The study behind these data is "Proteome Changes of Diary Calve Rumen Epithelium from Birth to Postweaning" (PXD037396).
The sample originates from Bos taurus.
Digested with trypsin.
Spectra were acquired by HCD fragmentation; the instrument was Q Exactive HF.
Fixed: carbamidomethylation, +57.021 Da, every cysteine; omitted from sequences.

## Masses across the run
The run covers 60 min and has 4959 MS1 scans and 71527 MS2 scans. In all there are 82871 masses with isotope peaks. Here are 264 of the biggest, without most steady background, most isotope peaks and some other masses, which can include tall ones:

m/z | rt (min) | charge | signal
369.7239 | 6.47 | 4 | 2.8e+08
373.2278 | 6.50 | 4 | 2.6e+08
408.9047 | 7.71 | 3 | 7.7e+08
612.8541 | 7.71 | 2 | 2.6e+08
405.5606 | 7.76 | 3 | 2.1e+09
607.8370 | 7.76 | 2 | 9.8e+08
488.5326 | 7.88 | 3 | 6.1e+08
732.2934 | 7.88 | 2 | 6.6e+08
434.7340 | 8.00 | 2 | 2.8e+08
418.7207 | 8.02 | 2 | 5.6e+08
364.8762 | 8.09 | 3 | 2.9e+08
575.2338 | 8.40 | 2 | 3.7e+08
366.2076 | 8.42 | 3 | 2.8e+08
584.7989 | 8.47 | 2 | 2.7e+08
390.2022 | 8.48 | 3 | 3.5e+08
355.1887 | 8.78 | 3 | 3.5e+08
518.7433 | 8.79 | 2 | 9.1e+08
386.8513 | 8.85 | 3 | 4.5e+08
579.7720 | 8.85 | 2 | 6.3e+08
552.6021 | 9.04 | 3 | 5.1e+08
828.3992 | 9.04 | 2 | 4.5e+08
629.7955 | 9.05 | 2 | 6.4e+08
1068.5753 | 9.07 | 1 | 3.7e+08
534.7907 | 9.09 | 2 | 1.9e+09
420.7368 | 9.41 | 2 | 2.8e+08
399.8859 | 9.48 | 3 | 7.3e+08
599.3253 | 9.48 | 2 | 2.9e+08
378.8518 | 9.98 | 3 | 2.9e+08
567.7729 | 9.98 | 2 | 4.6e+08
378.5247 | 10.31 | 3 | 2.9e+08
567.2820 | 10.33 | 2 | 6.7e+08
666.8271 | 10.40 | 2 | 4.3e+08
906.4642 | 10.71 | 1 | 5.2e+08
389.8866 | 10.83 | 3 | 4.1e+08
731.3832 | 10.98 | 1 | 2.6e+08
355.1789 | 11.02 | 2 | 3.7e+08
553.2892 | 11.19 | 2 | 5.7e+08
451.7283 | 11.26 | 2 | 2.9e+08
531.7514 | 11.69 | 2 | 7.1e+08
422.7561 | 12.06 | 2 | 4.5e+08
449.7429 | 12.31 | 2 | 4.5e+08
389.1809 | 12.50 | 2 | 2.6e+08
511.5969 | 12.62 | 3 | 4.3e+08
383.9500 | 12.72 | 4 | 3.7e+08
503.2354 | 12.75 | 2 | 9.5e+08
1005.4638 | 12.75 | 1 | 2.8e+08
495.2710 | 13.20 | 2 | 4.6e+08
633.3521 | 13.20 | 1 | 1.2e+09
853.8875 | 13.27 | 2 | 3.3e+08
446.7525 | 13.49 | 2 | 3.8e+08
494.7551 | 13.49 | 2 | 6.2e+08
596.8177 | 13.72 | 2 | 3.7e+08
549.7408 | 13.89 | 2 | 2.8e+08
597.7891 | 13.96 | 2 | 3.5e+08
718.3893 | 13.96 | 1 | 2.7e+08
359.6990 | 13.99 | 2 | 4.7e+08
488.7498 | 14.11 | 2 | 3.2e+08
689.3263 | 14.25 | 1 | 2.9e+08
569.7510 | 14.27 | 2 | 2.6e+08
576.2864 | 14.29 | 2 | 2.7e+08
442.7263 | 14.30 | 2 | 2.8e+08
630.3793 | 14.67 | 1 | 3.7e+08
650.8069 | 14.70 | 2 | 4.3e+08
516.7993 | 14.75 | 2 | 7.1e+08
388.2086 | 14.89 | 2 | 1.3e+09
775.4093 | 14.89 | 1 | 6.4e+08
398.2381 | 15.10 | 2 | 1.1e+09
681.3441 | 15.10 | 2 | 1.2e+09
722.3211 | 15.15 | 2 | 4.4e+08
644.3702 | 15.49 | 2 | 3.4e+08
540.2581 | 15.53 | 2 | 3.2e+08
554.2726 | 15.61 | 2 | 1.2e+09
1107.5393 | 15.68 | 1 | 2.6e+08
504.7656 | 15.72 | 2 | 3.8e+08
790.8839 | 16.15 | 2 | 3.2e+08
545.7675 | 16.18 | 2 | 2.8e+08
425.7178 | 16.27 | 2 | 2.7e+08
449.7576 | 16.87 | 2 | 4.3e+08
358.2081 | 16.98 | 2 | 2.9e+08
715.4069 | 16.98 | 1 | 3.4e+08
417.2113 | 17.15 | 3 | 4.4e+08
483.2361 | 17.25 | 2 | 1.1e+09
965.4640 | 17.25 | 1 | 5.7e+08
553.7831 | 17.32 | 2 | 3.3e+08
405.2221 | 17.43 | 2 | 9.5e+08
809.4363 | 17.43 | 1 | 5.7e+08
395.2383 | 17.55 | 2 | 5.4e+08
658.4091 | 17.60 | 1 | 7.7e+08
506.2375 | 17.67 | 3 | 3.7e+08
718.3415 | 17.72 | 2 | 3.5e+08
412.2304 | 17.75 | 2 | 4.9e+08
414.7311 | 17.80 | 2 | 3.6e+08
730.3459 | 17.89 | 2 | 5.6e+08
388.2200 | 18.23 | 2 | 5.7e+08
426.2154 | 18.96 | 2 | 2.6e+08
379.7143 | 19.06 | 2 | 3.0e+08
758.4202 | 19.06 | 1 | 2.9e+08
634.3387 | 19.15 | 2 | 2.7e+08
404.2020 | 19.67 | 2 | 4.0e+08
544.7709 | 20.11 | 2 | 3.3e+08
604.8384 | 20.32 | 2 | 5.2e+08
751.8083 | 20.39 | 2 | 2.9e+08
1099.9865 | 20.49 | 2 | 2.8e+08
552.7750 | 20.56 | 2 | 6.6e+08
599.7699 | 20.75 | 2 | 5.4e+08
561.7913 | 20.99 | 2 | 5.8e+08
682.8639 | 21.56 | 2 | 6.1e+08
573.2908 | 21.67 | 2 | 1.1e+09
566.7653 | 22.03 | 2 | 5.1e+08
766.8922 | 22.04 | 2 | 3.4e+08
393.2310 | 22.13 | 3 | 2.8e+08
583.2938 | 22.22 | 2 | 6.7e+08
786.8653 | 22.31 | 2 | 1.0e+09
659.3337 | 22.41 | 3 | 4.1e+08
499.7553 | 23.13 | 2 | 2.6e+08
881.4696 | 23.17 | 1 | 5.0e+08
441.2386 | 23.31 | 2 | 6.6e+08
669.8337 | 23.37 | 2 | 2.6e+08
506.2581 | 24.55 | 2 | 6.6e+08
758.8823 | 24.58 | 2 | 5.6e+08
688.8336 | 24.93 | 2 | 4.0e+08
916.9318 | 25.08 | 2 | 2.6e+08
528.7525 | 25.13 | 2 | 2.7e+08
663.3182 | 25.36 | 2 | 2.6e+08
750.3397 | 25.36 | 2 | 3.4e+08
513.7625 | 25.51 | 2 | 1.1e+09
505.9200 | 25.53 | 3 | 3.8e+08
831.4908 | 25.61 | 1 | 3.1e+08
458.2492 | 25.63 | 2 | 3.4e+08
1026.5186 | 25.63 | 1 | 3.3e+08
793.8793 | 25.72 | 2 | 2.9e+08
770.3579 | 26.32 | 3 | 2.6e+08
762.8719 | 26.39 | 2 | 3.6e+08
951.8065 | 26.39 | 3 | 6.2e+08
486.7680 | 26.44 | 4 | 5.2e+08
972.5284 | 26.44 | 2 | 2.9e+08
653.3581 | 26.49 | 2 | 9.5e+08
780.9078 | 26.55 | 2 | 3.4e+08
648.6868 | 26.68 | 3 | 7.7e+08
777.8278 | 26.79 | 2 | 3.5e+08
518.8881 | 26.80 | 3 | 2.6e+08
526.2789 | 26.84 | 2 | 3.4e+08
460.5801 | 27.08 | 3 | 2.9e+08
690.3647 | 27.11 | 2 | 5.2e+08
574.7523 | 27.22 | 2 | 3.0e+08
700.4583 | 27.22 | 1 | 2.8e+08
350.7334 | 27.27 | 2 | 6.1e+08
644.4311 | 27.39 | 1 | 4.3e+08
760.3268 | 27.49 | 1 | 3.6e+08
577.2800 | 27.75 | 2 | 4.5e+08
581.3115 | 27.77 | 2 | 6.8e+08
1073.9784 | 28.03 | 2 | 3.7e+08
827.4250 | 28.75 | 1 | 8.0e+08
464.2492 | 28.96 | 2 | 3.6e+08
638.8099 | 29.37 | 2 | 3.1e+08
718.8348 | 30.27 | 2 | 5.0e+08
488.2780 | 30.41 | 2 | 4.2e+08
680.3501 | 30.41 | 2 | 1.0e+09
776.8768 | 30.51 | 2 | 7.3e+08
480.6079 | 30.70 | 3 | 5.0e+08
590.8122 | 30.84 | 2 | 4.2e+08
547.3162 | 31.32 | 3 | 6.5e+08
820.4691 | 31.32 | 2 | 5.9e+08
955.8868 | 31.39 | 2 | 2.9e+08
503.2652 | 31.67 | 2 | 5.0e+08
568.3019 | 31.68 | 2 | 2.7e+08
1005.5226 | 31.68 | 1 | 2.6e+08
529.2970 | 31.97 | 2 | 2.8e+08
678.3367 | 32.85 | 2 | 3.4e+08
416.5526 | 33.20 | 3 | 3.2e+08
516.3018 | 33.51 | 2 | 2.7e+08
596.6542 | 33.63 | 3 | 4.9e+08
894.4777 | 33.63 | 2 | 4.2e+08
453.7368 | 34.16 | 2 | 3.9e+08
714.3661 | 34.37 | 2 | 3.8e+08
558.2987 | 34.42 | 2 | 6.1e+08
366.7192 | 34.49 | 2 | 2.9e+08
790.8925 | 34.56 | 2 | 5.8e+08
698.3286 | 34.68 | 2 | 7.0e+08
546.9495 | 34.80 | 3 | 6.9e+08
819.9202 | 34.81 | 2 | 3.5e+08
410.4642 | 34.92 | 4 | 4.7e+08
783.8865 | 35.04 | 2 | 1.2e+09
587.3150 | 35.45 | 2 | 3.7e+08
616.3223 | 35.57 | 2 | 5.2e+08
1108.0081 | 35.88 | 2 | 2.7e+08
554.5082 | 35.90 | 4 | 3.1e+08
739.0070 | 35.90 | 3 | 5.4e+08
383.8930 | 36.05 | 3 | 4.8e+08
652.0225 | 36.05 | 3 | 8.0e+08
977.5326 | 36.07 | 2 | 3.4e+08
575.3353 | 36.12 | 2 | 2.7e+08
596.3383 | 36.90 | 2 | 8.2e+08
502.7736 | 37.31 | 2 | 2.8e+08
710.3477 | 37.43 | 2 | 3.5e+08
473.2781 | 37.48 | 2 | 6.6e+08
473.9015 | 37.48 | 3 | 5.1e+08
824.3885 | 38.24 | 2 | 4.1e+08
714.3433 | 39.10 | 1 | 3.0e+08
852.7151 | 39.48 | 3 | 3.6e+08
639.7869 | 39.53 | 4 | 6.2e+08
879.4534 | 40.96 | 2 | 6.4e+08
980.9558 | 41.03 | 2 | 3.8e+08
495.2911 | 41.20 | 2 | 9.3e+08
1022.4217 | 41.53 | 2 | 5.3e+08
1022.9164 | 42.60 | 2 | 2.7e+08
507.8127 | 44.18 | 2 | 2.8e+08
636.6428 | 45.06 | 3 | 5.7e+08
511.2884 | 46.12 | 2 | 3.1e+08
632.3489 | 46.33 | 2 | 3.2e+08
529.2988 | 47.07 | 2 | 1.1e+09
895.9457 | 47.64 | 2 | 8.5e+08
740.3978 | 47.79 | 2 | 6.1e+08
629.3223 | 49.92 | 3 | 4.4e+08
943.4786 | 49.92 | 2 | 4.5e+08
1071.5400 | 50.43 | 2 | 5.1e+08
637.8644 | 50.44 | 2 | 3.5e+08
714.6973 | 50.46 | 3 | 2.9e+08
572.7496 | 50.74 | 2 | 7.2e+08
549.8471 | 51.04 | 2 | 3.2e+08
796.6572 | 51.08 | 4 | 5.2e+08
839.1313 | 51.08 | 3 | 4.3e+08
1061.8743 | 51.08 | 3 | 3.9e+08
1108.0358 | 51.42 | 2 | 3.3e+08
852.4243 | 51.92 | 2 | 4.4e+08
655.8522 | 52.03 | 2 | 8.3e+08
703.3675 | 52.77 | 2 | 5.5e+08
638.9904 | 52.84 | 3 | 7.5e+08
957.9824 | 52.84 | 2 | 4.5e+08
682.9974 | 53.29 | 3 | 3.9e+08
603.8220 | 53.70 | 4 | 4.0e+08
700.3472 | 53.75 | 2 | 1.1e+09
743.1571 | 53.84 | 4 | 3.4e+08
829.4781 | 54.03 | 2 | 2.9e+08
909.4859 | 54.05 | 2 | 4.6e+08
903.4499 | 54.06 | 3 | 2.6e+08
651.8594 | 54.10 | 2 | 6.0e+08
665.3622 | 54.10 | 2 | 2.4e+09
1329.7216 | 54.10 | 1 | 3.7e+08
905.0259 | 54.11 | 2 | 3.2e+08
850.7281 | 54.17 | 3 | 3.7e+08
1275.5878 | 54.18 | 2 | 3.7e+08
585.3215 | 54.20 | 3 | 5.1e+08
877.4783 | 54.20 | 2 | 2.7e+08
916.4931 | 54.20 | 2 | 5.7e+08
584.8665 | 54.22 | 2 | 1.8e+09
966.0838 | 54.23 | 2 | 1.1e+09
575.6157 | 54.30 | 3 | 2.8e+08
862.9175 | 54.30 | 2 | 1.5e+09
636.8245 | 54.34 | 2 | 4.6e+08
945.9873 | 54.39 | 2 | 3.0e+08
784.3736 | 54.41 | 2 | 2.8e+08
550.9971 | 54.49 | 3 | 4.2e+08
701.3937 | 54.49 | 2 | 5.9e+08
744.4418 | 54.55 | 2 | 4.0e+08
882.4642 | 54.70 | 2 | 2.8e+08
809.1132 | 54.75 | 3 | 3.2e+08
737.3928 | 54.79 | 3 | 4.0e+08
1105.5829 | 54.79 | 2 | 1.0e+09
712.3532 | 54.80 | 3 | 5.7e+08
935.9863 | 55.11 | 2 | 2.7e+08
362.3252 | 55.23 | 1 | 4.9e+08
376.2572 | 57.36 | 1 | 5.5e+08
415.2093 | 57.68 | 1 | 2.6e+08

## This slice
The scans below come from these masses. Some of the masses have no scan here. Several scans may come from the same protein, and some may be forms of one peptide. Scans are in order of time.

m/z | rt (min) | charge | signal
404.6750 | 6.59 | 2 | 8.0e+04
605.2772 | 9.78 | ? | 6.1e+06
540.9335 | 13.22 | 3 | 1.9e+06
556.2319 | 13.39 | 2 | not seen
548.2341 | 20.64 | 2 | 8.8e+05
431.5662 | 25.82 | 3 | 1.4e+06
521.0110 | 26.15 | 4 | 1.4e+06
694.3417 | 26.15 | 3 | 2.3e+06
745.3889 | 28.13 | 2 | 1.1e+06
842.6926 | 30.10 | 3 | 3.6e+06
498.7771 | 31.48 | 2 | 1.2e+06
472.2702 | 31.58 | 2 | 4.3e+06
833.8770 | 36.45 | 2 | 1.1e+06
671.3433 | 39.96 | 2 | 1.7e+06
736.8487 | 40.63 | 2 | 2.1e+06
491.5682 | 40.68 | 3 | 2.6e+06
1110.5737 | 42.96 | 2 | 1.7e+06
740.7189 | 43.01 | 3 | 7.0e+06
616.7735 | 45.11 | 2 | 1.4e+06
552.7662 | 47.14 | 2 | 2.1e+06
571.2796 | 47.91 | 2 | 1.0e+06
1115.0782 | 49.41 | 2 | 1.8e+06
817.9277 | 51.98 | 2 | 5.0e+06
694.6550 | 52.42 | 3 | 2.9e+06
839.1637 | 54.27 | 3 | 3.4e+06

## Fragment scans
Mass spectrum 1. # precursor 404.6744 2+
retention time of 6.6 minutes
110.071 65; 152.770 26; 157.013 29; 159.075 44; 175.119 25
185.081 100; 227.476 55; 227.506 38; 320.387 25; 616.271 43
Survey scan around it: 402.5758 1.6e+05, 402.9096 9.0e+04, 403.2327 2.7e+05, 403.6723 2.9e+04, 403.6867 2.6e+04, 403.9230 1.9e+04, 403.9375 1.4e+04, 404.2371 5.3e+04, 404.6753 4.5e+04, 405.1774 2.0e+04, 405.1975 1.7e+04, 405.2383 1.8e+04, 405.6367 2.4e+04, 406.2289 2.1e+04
Annotated peaks:
  175.12 y1
  159.08 b2
Top candidate: SASDGSER, 25%
From: Dishevelled binding antagonist of beta catenin 2 (DACT2, A0AAA9TXT7), if the peptide is right

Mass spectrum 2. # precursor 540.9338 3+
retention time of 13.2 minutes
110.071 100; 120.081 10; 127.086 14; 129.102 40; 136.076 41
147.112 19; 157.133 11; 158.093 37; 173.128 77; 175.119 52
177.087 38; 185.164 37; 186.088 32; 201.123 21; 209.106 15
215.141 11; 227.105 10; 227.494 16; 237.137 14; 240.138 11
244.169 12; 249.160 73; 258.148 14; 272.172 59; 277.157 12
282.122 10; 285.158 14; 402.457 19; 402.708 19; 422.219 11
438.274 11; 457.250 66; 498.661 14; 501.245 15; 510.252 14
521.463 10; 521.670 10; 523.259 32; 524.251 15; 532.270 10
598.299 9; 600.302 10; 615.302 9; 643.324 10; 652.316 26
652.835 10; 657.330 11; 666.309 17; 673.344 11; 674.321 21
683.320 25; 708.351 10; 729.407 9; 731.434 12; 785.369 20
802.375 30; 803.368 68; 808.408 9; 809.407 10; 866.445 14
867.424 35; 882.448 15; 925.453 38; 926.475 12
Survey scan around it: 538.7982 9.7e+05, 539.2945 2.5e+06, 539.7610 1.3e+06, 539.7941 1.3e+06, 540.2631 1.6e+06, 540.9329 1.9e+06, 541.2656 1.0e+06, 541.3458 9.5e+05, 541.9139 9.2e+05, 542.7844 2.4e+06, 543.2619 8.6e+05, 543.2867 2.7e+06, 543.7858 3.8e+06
Annotated peaks:
  177.09 y2
  708.35 y7
  600.30 y11^2
  186.09 b2
  285.16 b3
  422.22 b4
  523.26 b5
  666.31 b12^2
  158.09 a2
  282.12 int(HGS)
  501.25 int(VHTY)
  110.07 immonium H
  136.08 immonium Y
Top candidate: NAVHTYVQHGSHLSA, 45%
From: Catalase (CAT, P00432), if the peptide is right

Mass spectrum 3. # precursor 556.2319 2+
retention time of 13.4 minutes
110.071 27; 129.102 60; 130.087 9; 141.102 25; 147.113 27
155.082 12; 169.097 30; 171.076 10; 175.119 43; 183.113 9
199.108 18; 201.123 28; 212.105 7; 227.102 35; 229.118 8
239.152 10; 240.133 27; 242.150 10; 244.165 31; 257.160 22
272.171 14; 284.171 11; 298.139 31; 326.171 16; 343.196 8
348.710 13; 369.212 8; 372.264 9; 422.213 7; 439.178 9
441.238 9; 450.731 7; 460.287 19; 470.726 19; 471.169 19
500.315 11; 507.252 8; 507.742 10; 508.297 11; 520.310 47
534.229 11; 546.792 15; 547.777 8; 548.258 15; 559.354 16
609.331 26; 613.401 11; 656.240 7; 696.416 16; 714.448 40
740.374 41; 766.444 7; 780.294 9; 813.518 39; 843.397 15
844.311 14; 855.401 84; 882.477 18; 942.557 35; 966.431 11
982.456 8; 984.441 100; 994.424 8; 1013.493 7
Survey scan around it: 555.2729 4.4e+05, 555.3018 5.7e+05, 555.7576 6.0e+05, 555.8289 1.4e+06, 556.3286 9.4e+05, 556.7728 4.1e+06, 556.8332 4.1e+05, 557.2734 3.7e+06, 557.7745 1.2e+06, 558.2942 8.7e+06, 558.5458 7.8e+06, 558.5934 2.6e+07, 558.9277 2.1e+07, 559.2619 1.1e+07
Annotated peaks:
  147.11 y1
  656.24 y5
  844.31 y7
  129.10 y1-18
  130.09 y1-17
Top candidate: LGPGMSDM[+15.9949]CK, 85%
From: Prosaposin (PSAP, P26779)

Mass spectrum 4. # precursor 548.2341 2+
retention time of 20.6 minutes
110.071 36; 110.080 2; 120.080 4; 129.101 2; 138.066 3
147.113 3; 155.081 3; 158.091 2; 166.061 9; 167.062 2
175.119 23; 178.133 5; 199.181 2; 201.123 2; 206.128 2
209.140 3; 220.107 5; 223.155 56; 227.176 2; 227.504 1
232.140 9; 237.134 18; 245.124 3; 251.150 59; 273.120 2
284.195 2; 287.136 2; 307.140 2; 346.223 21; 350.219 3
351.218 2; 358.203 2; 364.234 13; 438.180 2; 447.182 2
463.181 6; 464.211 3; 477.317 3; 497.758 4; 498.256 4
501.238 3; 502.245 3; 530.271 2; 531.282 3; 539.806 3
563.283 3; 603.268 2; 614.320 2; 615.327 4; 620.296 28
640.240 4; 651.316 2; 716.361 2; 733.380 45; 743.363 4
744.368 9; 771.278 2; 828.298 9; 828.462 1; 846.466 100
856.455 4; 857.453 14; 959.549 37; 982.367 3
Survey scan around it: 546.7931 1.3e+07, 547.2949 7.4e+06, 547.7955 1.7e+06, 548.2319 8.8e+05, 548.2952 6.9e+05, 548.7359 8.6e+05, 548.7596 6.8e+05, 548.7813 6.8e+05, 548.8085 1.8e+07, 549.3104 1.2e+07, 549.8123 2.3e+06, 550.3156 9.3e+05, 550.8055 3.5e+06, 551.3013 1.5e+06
Against scan 3, the neutral mass is about 16.00 Da lighter. Recurring here: scan 3's y1. Moved by the same mass: scan 3's y5 to 640.24, y7 to 828.30.
Annotated peaks:
  147.11 y1
  307.14 y2
  438.18 y3
  640.24 y5
  771.28 y6
  828.30 y7
  463.18 y8^2
  982.37 y9
  129.10 y1-18
Top candidate: LGPGMSDMCK, 90%
From: Prosaposin (PSAP, P26779)
Likely also present: HLIIGVSSDR, 2+, precursor 548.81. Ions: y1 175.12, b2 251.15, b3 364.23, b4 477.32, y6 620.30, y7 733.38, y8 846.47, y9 959.55

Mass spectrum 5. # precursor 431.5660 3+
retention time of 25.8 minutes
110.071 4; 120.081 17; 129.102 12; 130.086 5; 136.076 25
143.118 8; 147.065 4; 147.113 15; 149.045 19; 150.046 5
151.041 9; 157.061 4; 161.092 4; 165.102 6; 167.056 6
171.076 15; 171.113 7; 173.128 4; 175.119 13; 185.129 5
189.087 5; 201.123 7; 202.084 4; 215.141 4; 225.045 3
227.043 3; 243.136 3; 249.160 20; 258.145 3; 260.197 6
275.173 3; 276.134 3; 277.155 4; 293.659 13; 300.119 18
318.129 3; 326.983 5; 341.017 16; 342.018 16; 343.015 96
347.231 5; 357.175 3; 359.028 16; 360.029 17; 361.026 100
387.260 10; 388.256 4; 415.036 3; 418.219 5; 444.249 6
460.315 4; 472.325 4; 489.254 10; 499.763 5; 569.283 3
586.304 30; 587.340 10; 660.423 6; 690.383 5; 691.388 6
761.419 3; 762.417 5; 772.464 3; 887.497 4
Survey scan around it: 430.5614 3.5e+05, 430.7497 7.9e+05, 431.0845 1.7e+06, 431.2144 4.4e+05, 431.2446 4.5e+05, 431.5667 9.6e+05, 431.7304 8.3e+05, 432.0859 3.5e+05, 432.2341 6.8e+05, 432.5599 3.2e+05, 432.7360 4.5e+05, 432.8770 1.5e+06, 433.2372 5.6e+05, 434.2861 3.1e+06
Annotated peaks:
  175.12 y1
  472.33 y4
  587.34 y5
  772.46 y7
  887.50 y8
  444.25 y8^2
  277.16 b2
  499.76 y9-18^2
  249.16 a2
  136.08 immonium Y
Top candidate: YLEN[+0.9840]GKDALLR, 75%
From: MHC class I antigen (4221.1, O77973), if the peptide is right

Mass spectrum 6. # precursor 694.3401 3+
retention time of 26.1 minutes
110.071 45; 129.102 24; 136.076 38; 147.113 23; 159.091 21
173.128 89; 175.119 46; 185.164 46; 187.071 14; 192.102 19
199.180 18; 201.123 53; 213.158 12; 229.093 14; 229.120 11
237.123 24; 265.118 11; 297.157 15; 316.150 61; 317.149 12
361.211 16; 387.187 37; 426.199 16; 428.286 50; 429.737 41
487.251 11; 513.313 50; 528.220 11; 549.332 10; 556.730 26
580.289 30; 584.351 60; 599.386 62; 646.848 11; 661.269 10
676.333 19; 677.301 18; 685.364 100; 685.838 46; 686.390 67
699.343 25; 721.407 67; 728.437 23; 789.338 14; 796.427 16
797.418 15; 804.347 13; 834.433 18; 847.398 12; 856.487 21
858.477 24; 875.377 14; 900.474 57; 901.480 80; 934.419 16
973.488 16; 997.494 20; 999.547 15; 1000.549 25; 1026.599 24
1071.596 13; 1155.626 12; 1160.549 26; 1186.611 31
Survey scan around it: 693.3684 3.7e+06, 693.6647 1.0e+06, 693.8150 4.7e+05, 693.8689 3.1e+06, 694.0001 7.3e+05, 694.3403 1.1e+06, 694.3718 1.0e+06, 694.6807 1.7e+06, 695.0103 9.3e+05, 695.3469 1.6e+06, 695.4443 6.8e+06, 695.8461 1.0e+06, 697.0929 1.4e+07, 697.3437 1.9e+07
Annotated peaks:
  175.12 y1
  599.39 y5
  728.44 y6
  856.49 y7
  1026.60 y9
  1155.63 y10
  646.85 y11^2
  265.12 b2
  661.27 b5
  789.34 b6
  528.22 b8^2
  556.73 b9^2
  677.30 b11^2
  237.12 a2
  110.07 immonium H
  136.08 immonium Y
Top candidate: YTCHVQHEGLQEPLTLR, 90%
From: MHC class I antigen (4221.1, O77973)
Likely also present: SLDAVSQPAQELK, 2+, precursor 693.37. Ions: y1 147.11, b2 201.12, b3 316.15, b4 387.19, y8 900.47, b10 997.49, y9 999.55

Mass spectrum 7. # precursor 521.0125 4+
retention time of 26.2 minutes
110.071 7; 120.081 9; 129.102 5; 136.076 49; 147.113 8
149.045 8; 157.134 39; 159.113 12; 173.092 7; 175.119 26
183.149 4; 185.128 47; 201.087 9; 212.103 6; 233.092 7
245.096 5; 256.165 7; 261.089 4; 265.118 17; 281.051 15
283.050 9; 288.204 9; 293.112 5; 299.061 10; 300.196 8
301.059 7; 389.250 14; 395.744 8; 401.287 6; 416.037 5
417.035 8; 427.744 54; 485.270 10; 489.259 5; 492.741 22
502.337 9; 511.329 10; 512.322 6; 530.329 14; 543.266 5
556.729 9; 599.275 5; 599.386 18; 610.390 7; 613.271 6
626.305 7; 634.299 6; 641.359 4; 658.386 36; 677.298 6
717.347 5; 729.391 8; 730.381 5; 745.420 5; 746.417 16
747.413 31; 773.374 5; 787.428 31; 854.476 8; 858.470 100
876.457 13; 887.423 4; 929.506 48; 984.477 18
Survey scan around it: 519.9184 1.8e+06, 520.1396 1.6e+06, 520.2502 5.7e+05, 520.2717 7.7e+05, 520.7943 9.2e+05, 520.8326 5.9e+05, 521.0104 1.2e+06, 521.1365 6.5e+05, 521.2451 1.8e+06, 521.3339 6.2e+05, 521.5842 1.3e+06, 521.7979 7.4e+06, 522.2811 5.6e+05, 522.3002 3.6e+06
The same neutral mass as scan 6, at another charge and at about the same time. The peaks in common include that scan's b2, b9^2, b11^2, y1 and y5.
Annotated peaks:
  175.12 y1
  288.20 y2
  389.25 y3
  502.34 y4
  599.39 y5
  300.20 y5^2
  265.12 b2
  556.73 b9^2
  613.27 b10^2
  677.30 b11^2
  110.07 immonium H
  136.08 immonium Y
Top candidate: YTCHVQHEGLQEPLTLR, 99%
From: MHC class I antigen (4221.1, O77973)
Likely also present: LAAEQELIR, 2+, precursor 521.80. Ions: b2 185.13, b3 256.17, y3 401.29, y4 530.33, y5 658.39, y6 787.43, y7 858.47, y8 929.51

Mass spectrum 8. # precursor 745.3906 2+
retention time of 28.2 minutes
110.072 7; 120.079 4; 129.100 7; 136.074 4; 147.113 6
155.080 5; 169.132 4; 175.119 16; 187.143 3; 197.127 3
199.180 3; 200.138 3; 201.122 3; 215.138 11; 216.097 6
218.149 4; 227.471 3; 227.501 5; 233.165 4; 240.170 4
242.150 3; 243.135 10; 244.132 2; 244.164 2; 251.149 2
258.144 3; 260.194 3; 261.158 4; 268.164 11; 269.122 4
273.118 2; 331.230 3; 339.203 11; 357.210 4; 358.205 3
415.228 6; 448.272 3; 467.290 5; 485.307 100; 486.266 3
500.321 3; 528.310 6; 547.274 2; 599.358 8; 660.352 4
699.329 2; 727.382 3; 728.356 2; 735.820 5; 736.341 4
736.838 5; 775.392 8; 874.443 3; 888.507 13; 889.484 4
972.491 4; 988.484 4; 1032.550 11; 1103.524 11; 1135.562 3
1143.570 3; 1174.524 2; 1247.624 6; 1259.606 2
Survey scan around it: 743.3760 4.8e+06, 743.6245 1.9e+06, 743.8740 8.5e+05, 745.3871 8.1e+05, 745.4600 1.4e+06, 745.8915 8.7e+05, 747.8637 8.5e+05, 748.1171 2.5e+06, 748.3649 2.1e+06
Annotated peaks:
  147.11 y1
  260.19 y2
  448.27 y4
  888.51 y8
  1032.55 y10
  1247.62 y12
  243.14 b2
  699.33 b7
  1143.57 b11
  215.14 a2
Top candidate: LESQGSPETLTSLK, 99%
From: Very-long-chain (3R)-3-hydroxyacyl-CoA dehydratase 3 (HACD3, A7YY55)

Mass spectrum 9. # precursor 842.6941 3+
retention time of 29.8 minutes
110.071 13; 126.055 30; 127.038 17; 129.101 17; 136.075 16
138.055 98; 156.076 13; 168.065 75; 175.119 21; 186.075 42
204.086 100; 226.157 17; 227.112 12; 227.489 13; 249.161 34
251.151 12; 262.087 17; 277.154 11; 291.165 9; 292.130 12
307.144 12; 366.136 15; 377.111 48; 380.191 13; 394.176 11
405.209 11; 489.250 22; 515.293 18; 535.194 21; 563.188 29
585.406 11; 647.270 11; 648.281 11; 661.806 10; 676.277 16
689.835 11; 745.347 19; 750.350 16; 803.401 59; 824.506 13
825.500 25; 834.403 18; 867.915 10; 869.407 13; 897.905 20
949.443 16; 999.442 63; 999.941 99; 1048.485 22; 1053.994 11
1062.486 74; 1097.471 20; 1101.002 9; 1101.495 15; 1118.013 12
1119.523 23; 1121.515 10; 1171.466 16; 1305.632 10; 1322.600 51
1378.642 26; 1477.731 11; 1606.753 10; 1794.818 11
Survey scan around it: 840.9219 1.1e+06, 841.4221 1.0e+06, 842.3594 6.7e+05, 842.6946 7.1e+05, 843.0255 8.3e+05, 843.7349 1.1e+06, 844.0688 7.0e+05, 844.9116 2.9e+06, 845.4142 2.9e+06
Annotated peaks:
  307.14 y2
  394.18 y3
  1119.52 y10
  262.09 b2
  377.11 b3
  563.19 b4
  676.28 b5
  129.10 y1-18
  535.19 a4
  648.28 a5
  138.06 oxonium HexNAc fragment
  168.07 oxonium HexNAc-2H2O
  186.08 oxonium HexNAc-H2O
  204.09 oxonium HexNAc
  366.14 oxonium HexHexNAc
  897.91 Y0^2
  999.44 Y1^2
  1101.00 Y2^2
  1794.82 Y0
  999.94 Y1^2 13C
  1101.50 Y2^2 13C
Top candidate: TCDWLPKPN[+730.2644]MSASCK at M+1, 90%
From: Prosaposin (PSAP, P26779)

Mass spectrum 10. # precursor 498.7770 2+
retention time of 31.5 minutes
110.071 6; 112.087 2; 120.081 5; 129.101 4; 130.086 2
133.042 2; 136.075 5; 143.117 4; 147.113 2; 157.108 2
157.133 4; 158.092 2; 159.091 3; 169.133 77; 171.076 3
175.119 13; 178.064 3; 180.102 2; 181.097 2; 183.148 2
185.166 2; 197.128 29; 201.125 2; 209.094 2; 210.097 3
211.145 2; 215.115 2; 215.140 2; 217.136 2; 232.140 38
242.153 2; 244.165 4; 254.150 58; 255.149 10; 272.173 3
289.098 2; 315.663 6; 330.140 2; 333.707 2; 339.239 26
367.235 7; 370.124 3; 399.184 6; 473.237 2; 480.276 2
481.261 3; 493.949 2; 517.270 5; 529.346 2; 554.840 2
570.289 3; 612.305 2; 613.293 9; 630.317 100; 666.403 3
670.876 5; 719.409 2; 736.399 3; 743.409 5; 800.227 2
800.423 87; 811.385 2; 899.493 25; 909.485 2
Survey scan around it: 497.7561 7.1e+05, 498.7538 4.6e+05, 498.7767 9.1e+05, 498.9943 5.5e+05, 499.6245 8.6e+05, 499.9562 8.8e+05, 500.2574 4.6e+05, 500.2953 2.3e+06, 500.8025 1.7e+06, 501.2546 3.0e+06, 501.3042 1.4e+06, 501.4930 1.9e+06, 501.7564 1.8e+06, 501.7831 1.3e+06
Annotated peaks: no ion series assigned
Top candidate: no peptide assigned

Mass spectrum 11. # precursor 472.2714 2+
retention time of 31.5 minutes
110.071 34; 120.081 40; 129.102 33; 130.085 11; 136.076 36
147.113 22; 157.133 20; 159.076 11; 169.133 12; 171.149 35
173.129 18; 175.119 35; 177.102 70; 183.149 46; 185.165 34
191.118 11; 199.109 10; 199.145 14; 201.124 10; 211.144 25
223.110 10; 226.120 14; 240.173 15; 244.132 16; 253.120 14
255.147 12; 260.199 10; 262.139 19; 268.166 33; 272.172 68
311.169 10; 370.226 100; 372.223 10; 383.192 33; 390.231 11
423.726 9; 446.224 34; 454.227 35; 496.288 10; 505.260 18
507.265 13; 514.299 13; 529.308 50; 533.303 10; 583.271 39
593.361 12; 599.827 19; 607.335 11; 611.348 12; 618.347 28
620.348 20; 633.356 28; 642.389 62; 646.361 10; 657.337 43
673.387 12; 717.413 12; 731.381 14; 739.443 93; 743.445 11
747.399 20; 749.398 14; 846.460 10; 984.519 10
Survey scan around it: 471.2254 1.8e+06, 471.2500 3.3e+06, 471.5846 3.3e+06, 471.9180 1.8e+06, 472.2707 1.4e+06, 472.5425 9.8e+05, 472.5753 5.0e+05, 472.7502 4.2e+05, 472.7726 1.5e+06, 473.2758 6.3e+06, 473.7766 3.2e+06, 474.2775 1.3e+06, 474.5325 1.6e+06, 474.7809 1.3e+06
Annotated peaks:
  175.12 y1
  272.17 y2
  514.30 y4
  611.35 y5
  739.44 y6
  370.23 y6^2
  255.15 y2-17
  496.29 y4-18
  177.10 a2
  120.08 immonium F
Top candidate: FGKPELPR, 75%
From: Cyclin-G-associated kinase (GAK, F1MIB2), if the peptide is right

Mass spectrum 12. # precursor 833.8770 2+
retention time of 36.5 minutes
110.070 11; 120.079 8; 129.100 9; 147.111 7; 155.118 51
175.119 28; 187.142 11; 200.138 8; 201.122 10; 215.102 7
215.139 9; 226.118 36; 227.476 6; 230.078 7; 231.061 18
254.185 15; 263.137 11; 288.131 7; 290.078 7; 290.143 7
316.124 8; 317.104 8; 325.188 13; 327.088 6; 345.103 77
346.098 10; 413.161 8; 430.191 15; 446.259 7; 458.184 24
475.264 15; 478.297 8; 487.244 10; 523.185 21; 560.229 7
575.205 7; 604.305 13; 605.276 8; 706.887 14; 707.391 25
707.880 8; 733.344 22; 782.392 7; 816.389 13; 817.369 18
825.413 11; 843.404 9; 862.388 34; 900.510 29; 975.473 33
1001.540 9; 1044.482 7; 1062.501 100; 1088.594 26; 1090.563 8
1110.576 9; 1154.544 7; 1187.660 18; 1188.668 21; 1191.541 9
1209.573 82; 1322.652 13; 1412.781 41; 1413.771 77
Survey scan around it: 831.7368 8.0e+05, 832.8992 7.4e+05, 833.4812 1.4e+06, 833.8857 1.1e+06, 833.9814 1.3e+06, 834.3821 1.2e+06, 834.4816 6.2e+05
Annotated peaks:
  175.12 y1
  290.14 y2
  475.26 y4
  604.31 y5
  733.34 y6
  862.39 y7
  975.47 y8
  1062.50 y9
  1209.57 y10
  1322.65 y11
  231.06 b2
  345.10 b3
  458.18 b4
  1044.48 y9-18
  327.09 b3-18
  317.10 a3
  430.19 a4
  201.12 int(SL)
  230.08 int(DN)
  120.08 immonium F
Top candidate: DDNLFSLEEEGKDR, 99%
From: EMD protein (EMD, Q3SX08)

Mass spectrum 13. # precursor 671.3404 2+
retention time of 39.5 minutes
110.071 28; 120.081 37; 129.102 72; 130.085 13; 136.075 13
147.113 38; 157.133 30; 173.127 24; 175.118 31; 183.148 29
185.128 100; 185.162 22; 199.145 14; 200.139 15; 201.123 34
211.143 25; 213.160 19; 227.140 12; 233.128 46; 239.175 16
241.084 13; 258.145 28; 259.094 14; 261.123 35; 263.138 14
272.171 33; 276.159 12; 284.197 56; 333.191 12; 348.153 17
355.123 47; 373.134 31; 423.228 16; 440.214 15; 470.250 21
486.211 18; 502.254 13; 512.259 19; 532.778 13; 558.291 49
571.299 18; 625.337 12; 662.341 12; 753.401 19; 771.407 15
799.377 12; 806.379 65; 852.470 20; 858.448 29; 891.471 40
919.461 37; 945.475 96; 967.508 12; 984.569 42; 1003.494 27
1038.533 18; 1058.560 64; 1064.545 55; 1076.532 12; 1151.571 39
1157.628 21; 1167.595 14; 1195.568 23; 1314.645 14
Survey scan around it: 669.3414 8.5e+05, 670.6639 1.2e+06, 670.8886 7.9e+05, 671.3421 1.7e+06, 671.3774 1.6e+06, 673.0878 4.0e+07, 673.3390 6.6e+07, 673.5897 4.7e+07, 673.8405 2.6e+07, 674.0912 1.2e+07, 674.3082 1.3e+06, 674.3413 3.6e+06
Annotated peaks:
  147.11 y1
  276.16 y2
  423.23 y3
  806.38 b7
  919.46 b8
  1195.57 b10
  129.10 y1-18
  130.09 y1-17
  258.15 y2-18
  891.47 a8
  662.34 prec-18^2
  120.08 immonium F
  136.08 immonium Y
Top candidate: GRDYLSNIFEK, 90%
From: Protein S100-A7 (S100A7, Q28050)

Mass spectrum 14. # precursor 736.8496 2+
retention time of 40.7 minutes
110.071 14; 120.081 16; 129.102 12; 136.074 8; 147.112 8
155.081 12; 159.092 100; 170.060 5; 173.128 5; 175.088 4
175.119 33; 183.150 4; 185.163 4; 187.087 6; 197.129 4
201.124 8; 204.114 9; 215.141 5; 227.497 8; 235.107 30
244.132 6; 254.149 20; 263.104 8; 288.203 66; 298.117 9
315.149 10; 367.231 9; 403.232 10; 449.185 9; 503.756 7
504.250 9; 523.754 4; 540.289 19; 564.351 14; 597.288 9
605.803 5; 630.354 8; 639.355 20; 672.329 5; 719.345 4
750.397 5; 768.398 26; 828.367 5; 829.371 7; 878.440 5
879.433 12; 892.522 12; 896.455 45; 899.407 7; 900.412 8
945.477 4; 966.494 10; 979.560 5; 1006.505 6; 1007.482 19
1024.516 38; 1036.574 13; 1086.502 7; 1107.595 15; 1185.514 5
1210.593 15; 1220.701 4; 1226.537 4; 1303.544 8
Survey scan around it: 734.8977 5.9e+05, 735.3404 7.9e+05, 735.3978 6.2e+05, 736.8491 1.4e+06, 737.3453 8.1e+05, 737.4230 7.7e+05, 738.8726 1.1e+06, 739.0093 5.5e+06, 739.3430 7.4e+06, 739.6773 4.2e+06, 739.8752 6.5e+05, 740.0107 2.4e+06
Annotated peaks:
  175.12 y1
  288.20 y2
  403.23 y3
  540.29 y4
  639.36 y5
  768.40 y6
  896.46 y7
  1024.52 y8
  1210.59 y9
  605.80 y9^2
  263.10 b2
  449.19 b3
  1185.51 b9
  750.40 y6-18
  878.44 y7-18
  879.43 y7-17
  1006.51 y8-18
  1007.48 y8-17
  503.76 y8-18^2
  504.25 y8-17^2
  597.29 y9-17^2
  235.11 a2
  110.07 immonium H
  120.08 immonium F
  159.09 immonium W
Top candidate: DFWQQEVHDIR, 99%
From: Phosphoenolpyruvate carboxykinase [GTP], mitochondrial (PCK2, F1MDS3)

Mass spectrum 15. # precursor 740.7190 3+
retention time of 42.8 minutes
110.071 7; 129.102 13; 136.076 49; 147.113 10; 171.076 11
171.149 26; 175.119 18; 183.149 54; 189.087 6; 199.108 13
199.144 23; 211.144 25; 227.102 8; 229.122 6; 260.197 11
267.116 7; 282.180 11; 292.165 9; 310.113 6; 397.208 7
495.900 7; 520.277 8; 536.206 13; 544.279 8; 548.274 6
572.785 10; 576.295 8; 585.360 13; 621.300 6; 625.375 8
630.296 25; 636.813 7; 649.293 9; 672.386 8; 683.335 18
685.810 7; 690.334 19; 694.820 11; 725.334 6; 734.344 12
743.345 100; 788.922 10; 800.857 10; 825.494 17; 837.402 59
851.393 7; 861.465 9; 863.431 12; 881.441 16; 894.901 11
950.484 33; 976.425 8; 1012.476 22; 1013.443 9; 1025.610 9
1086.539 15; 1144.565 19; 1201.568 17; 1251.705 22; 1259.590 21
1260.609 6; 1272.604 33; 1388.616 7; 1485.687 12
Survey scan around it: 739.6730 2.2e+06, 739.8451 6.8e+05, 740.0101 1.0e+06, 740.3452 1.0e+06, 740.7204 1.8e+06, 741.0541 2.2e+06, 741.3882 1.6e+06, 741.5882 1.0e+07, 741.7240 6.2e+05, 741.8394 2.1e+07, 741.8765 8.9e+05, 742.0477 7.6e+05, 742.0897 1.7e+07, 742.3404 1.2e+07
Annotated peaks:
  175.12 y1
  625.38 y5
  825.49 y7
  1025.61 y9
  1251.71 y11
  788.92 y14^2
  199.14 b2
  171.15 a2
  110.07 immonium H
Top candidate: VVVGECPNNPESISLTVLHR, 90%
From: Short palate, lung and nasal epithelium carcinoma-associated protein 2A (SPLUNC2A, P79124)

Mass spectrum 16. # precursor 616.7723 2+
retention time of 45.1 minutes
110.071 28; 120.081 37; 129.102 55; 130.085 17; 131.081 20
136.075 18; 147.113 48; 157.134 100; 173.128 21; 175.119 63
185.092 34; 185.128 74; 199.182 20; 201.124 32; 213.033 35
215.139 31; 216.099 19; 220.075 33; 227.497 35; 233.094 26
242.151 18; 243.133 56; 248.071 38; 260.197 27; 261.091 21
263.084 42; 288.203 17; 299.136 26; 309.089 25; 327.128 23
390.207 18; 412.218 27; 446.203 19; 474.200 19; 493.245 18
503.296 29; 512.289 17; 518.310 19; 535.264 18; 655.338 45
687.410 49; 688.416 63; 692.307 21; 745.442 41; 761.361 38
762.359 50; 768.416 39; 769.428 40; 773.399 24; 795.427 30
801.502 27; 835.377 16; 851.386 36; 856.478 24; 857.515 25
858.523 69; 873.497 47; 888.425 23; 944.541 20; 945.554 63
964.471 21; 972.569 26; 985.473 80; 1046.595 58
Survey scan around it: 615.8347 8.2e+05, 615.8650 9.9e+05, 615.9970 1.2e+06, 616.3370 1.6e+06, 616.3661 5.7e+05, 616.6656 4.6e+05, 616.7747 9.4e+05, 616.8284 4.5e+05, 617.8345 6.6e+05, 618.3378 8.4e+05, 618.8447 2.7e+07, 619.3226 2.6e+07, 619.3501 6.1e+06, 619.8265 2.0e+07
Annotated peaks:
  147.11 y1
  512.29 y4
  773.40 y6
  888.43 y7
  985.47 y8
  493.25 y8^2
  248.07 b2
  129.10 y1-18
  130.09 y1-17
  220.08 a2
  120.08 immonium F
Top candidate: SCPDNFFAFK, 99%
From: FAM3 metabolism regulating signaling molecule D (FAM3D, A0AAA9T3Q8)

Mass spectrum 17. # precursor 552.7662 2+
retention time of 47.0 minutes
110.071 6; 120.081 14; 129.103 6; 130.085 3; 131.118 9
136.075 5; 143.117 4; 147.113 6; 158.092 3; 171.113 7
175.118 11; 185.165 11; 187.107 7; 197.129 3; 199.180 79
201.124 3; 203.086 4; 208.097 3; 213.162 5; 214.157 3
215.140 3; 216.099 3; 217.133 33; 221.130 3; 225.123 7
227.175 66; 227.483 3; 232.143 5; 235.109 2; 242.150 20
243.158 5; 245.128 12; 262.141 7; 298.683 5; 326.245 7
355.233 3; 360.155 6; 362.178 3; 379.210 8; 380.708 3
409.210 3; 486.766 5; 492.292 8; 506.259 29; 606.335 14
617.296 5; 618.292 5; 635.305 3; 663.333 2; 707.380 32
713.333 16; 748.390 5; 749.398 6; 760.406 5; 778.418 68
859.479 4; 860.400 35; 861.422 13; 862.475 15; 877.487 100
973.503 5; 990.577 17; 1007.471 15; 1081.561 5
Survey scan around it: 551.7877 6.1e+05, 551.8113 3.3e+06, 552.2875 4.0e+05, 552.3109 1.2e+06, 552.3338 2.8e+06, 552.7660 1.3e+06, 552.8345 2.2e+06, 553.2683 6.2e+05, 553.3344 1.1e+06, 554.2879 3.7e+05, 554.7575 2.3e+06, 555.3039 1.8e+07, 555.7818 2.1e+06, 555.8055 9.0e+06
Annotated peaks:
  175.12 y1
  232.14 y2
  379.21 y3
  713.33 y6
  860.40 y7
  1007.47 y8
  245.13 b2
  158.09 y1-17
  362.18 y3-17
  217.13 a2
  120.08 immonium F
  136.08 immonium Y
Top candidate: PFFGYNFGR, 99%
From: Phosphoenolpyruvate carboxykinase [GTP], mitochondrial (PCK2, F1MDS3)

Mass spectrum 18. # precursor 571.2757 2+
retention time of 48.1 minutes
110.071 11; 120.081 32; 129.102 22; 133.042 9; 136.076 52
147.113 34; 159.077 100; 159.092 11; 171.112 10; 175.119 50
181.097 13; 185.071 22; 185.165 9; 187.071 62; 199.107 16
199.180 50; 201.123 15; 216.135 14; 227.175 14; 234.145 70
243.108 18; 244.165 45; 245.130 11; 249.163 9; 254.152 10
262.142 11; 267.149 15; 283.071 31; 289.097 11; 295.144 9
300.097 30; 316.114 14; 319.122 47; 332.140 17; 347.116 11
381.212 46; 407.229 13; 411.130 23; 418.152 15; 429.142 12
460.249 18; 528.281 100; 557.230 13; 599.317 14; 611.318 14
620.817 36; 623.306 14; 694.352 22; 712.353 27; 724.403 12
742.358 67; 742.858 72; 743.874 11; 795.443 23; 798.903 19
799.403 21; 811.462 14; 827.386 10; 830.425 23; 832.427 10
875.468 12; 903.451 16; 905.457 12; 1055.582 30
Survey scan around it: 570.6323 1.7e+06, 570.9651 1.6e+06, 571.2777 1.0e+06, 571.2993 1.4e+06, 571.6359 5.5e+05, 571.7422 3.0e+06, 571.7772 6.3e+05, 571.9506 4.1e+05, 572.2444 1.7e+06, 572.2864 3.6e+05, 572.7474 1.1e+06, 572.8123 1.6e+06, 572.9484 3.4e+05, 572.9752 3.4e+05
Annotated peaks:
  147.11 y1
  244.17 y2
  407.23 y3
  611.32 y5
  724.40 y6
  795.44 y7
  347.12 b2
  418.15 b3
  129.10 y1-18
  133.04 a1
  319.12 a2
  120.08 immonium F
  136.08 immonium Y
  159.09 immonium W
Top candidate: CWALGFYPK, 99%
From: MHC class I antigen (4221.1, O77973)

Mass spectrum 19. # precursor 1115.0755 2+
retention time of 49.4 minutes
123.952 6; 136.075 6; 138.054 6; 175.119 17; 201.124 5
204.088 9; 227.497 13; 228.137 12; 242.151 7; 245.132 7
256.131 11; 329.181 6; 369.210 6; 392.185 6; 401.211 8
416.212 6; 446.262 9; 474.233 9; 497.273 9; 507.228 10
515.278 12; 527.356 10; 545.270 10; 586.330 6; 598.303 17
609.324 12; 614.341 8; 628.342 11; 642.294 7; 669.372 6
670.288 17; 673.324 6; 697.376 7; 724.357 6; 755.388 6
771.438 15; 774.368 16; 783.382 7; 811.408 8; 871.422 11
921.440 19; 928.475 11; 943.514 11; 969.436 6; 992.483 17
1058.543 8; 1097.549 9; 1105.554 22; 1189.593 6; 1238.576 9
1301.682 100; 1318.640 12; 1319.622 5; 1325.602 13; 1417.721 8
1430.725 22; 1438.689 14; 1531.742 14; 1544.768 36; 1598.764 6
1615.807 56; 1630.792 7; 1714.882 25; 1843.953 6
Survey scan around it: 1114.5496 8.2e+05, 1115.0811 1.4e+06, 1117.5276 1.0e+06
Annotated peaks:
  175.12 y1
  401.21 y3
  545.27 y5
  673.32 y6
  774.37 y7
  921.44 y8
  992.48 y9
  1105.55 y10
  1301.68 y12
  1430.73 y13
  1544.77 y14
  1615.81 y15
  1714.88 y16
  515.28 b5
  614.34 b6
  928.48 b9
  1598.76 y15-17
  256.13 b3-18
  369.21 b4-18
  497.27 b5-18
  201.12 int(SL)
  242.15 int(LQ)
  329.18 int(SLQ)
  416.21 int(SSLQ)
Top candidate: VSSLQVANEPVLAFTQGSPER, 99%
From: Delta-1-pyrroline-5-carboxylate dehydrogenase, mitochondrial (ALDH4A1, A7YWE4)

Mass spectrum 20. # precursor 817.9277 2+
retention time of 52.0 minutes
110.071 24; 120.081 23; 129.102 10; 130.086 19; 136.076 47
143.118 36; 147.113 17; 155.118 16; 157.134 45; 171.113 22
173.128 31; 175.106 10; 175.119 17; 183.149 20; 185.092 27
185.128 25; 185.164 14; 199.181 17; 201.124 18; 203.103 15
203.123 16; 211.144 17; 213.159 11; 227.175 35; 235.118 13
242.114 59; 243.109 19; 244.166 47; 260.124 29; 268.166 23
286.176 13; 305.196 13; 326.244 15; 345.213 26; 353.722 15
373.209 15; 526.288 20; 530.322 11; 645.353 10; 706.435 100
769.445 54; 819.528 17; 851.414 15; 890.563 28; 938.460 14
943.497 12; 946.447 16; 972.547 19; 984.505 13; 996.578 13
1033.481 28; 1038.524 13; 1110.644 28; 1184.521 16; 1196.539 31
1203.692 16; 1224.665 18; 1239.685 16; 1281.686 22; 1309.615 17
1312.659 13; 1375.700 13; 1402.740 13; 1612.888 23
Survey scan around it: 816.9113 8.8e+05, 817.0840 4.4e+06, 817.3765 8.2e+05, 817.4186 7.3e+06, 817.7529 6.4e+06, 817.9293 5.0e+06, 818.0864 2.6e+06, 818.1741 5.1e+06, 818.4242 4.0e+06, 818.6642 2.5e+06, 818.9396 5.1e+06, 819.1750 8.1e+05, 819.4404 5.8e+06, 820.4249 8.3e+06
Annotated peaks:
  175.12 y1
  530.32 y4
  645.35 y5
  946.45 y8
  1033.48 y9
  1196.54 y10
  1309.62 y11
  227.18 b2
  326.24 b3
  199.18 a2
  136.08 immonium Y
Top candidate: LLVLYSGEDDELLR, 90%
From: Protein unc-45 homolog A (UNC45A, A5PKJ5)

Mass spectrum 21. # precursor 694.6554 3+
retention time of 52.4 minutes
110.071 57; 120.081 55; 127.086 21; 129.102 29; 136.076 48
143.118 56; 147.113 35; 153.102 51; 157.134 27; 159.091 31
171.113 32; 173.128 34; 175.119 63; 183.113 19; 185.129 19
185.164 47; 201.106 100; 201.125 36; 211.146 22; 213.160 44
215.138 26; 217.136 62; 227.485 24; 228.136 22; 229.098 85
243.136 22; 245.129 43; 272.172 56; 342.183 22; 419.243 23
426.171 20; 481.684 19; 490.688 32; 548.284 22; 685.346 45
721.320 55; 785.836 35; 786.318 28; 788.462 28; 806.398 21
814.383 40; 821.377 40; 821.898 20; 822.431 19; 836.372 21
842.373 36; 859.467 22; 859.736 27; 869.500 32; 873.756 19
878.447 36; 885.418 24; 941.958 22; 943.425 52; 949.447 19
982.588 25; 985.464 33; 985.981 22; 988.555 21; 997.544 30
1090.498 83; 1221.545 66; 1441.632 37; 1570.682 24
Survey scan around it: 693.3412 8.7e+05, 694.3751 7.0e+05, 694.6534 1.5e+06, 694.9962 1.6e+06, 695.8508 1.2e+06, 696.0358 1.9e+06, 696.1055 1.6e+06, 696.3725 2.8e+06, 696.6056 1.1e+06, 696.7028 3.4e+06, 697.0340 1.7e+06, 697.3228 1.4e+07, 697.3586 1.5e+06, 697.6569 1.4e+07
Annotated peaks:
  175.12 y1
  419.24 y3
  548.28 y4
  685.35 y5
  814.38 y6
  943.43 y7
  1090.50 y8
  1221.55 y9
  1441.63 y11
  721.32 y11^2
  1570.68 y12
  785.84 y12^2
  842.37 y13^2
  171.11 b2
  153.10 b2-18
  143.12 a2
  342.18 int(PMI)
  110.07 immonium H
  120.08 immonium F
  136.08 immonium Y
Top candidate: AVPMIEGYMFEEHEMLR, 99%
From: Protein unc-45 homolog A (UNC45A, A5PKJ5)

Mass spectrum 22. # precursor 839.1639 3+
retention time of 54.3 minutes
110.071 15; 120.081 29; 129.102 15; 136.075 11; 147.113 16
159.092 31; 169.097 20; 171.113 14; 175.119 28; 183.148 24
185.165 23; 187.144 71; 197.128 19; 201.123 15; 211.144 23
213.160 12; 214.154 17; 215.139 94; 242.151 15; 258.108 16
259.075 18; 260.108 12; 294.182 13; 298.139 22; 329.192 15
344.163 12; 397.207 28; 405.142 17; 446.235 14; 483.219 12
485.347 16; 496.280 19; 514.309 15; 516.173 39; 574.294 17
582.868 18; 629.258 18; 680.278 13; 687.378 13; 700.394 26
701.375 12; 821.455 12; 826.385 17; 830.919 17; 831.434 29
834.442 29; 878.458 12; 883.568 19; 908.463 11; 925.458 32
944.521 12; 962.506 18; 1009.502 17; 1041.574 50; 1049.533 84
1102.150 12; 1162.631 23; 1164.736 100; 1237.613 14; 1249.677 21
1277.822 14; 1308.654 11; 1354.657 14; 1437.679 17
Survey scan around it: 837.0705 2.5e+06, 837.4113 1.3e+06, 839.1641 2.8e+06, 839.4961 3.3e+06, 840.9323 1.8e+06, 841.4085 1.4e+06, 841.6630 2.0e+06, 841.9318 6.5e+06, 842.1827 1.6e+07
Annotated peaks:
  147.11 y1
  485.35 y4
  883.57 y8
  1164.74 y11
  582.87 y11^2
  1277.82 y12
  215.14 b2
  129.10 y1-18
  197.13 b2-18
  187.14 a2
  242.15 int(ALG)
  298.14 int(PAE)
  397.21 int(VPAE)
  496.28 int(PAEVV)
Top candidate: TLVPAEVVSENVIPALGLVEPIKK, 90%
From: Prosaposin (PSAP, P26779)

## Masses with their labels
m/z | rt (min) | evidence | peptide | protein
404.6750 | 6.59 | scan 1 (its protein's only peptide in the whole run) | SASDGSER (only a guess) | DACT2, if the peptide is right (rests on one peptide)
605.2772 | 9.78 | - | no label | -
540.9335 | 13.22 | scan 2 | NAVHTYVQHGSHLSA (only a guess) | CAT, if the peptide is right
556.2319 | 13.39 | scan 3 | LGPGMSDM[+15.9949]CK | PSAP
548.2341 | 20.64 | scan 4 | LGPGMSDMCK | PSAP
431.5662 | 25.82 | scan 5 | YLEN[+0.9840]GKDALLR (uncertain) | MHC class I antigen (O77973), if the peptide is right
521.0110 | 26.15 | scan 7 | YTCHVQHEGLQEPLTLR | MHC class I antigen (O77973)
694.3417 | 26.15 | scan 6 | YTCHVQHEGLQEPLTLR | MHC class I antigen (O77973)
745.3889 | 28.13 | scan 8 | LESQGSPETLTSLK | HACD3
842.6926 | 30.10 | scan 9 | TCDWLPKPN[+730.2644]MSASCK at M+1 | PSAP
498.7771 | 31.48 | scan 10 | no label | -
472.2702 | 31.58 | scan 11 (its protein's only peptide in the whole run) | FGKPELPR (uncertain) | GAK, if the peptide is right (rests on one peptide)
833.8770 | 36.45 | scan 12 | DDNLFSLEEEGKDR | EMD
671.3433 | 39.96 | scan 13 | GRDYLSNIFEK | S100A7
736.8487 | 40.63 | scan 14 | DFWQQEVHDIR | PCK2
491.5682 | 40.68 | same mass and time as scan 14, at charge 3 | DFWQQEVHDIR | PCK2
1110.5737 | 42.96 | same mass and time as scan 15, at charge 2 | VVVGECPNNPESISLTVLHR | SPLUNC2A
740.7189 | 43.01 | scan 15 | VVVGECPNNPESISLTVLHR | SPLUNC2A
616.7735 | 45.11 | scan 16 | SCPDNFFAFK | FAM3D
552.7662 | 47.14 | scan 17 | PFFGYNFGR | PCK2
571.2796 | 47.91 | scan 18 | CWALGFYPK | MHC class I antigen (O77973)
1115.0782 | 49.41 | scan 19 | VSSLQVANEPVLAFTQGSPER | ALDH4A1
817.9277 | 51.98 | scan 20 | LLVLYSGEDDELLR | UNC45A
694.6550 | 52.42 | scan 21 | AVPMIEGYMFEEHEMLR | UNC45A
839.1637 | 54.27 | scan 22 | TLVPAEVVSENVIPALGLVEPIKK | PSAP

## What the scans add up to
- Scans 3, 4, 9 and 22: 3 peptides of Prosaposin (PSAP, P26779). These scans cover residues 93-107, 234-243 and 282-305 of its 525 residues.
- Scans 6, 7 and 18: 2 peptides of MHC class I antigen (4221.1, O77973). These scans cover residues 227-235 and 281-297 of its 361 residues. Scan 5 may belong here too.
- Scans 14 and 17: 2 peptides of Phosphoenolpyruvate carboxykinase [GTP], mitochondrial (PCK2, F1MDS3). These scans cover residues 502-510 and 601-611 of its 640 residues.
- Scans 20 and 21: 2 peptides of Protein unc-45 homolog A (UNC45A, A5PKJ5). These scans cover residues 761-777 and 807-820 of its 929 residues.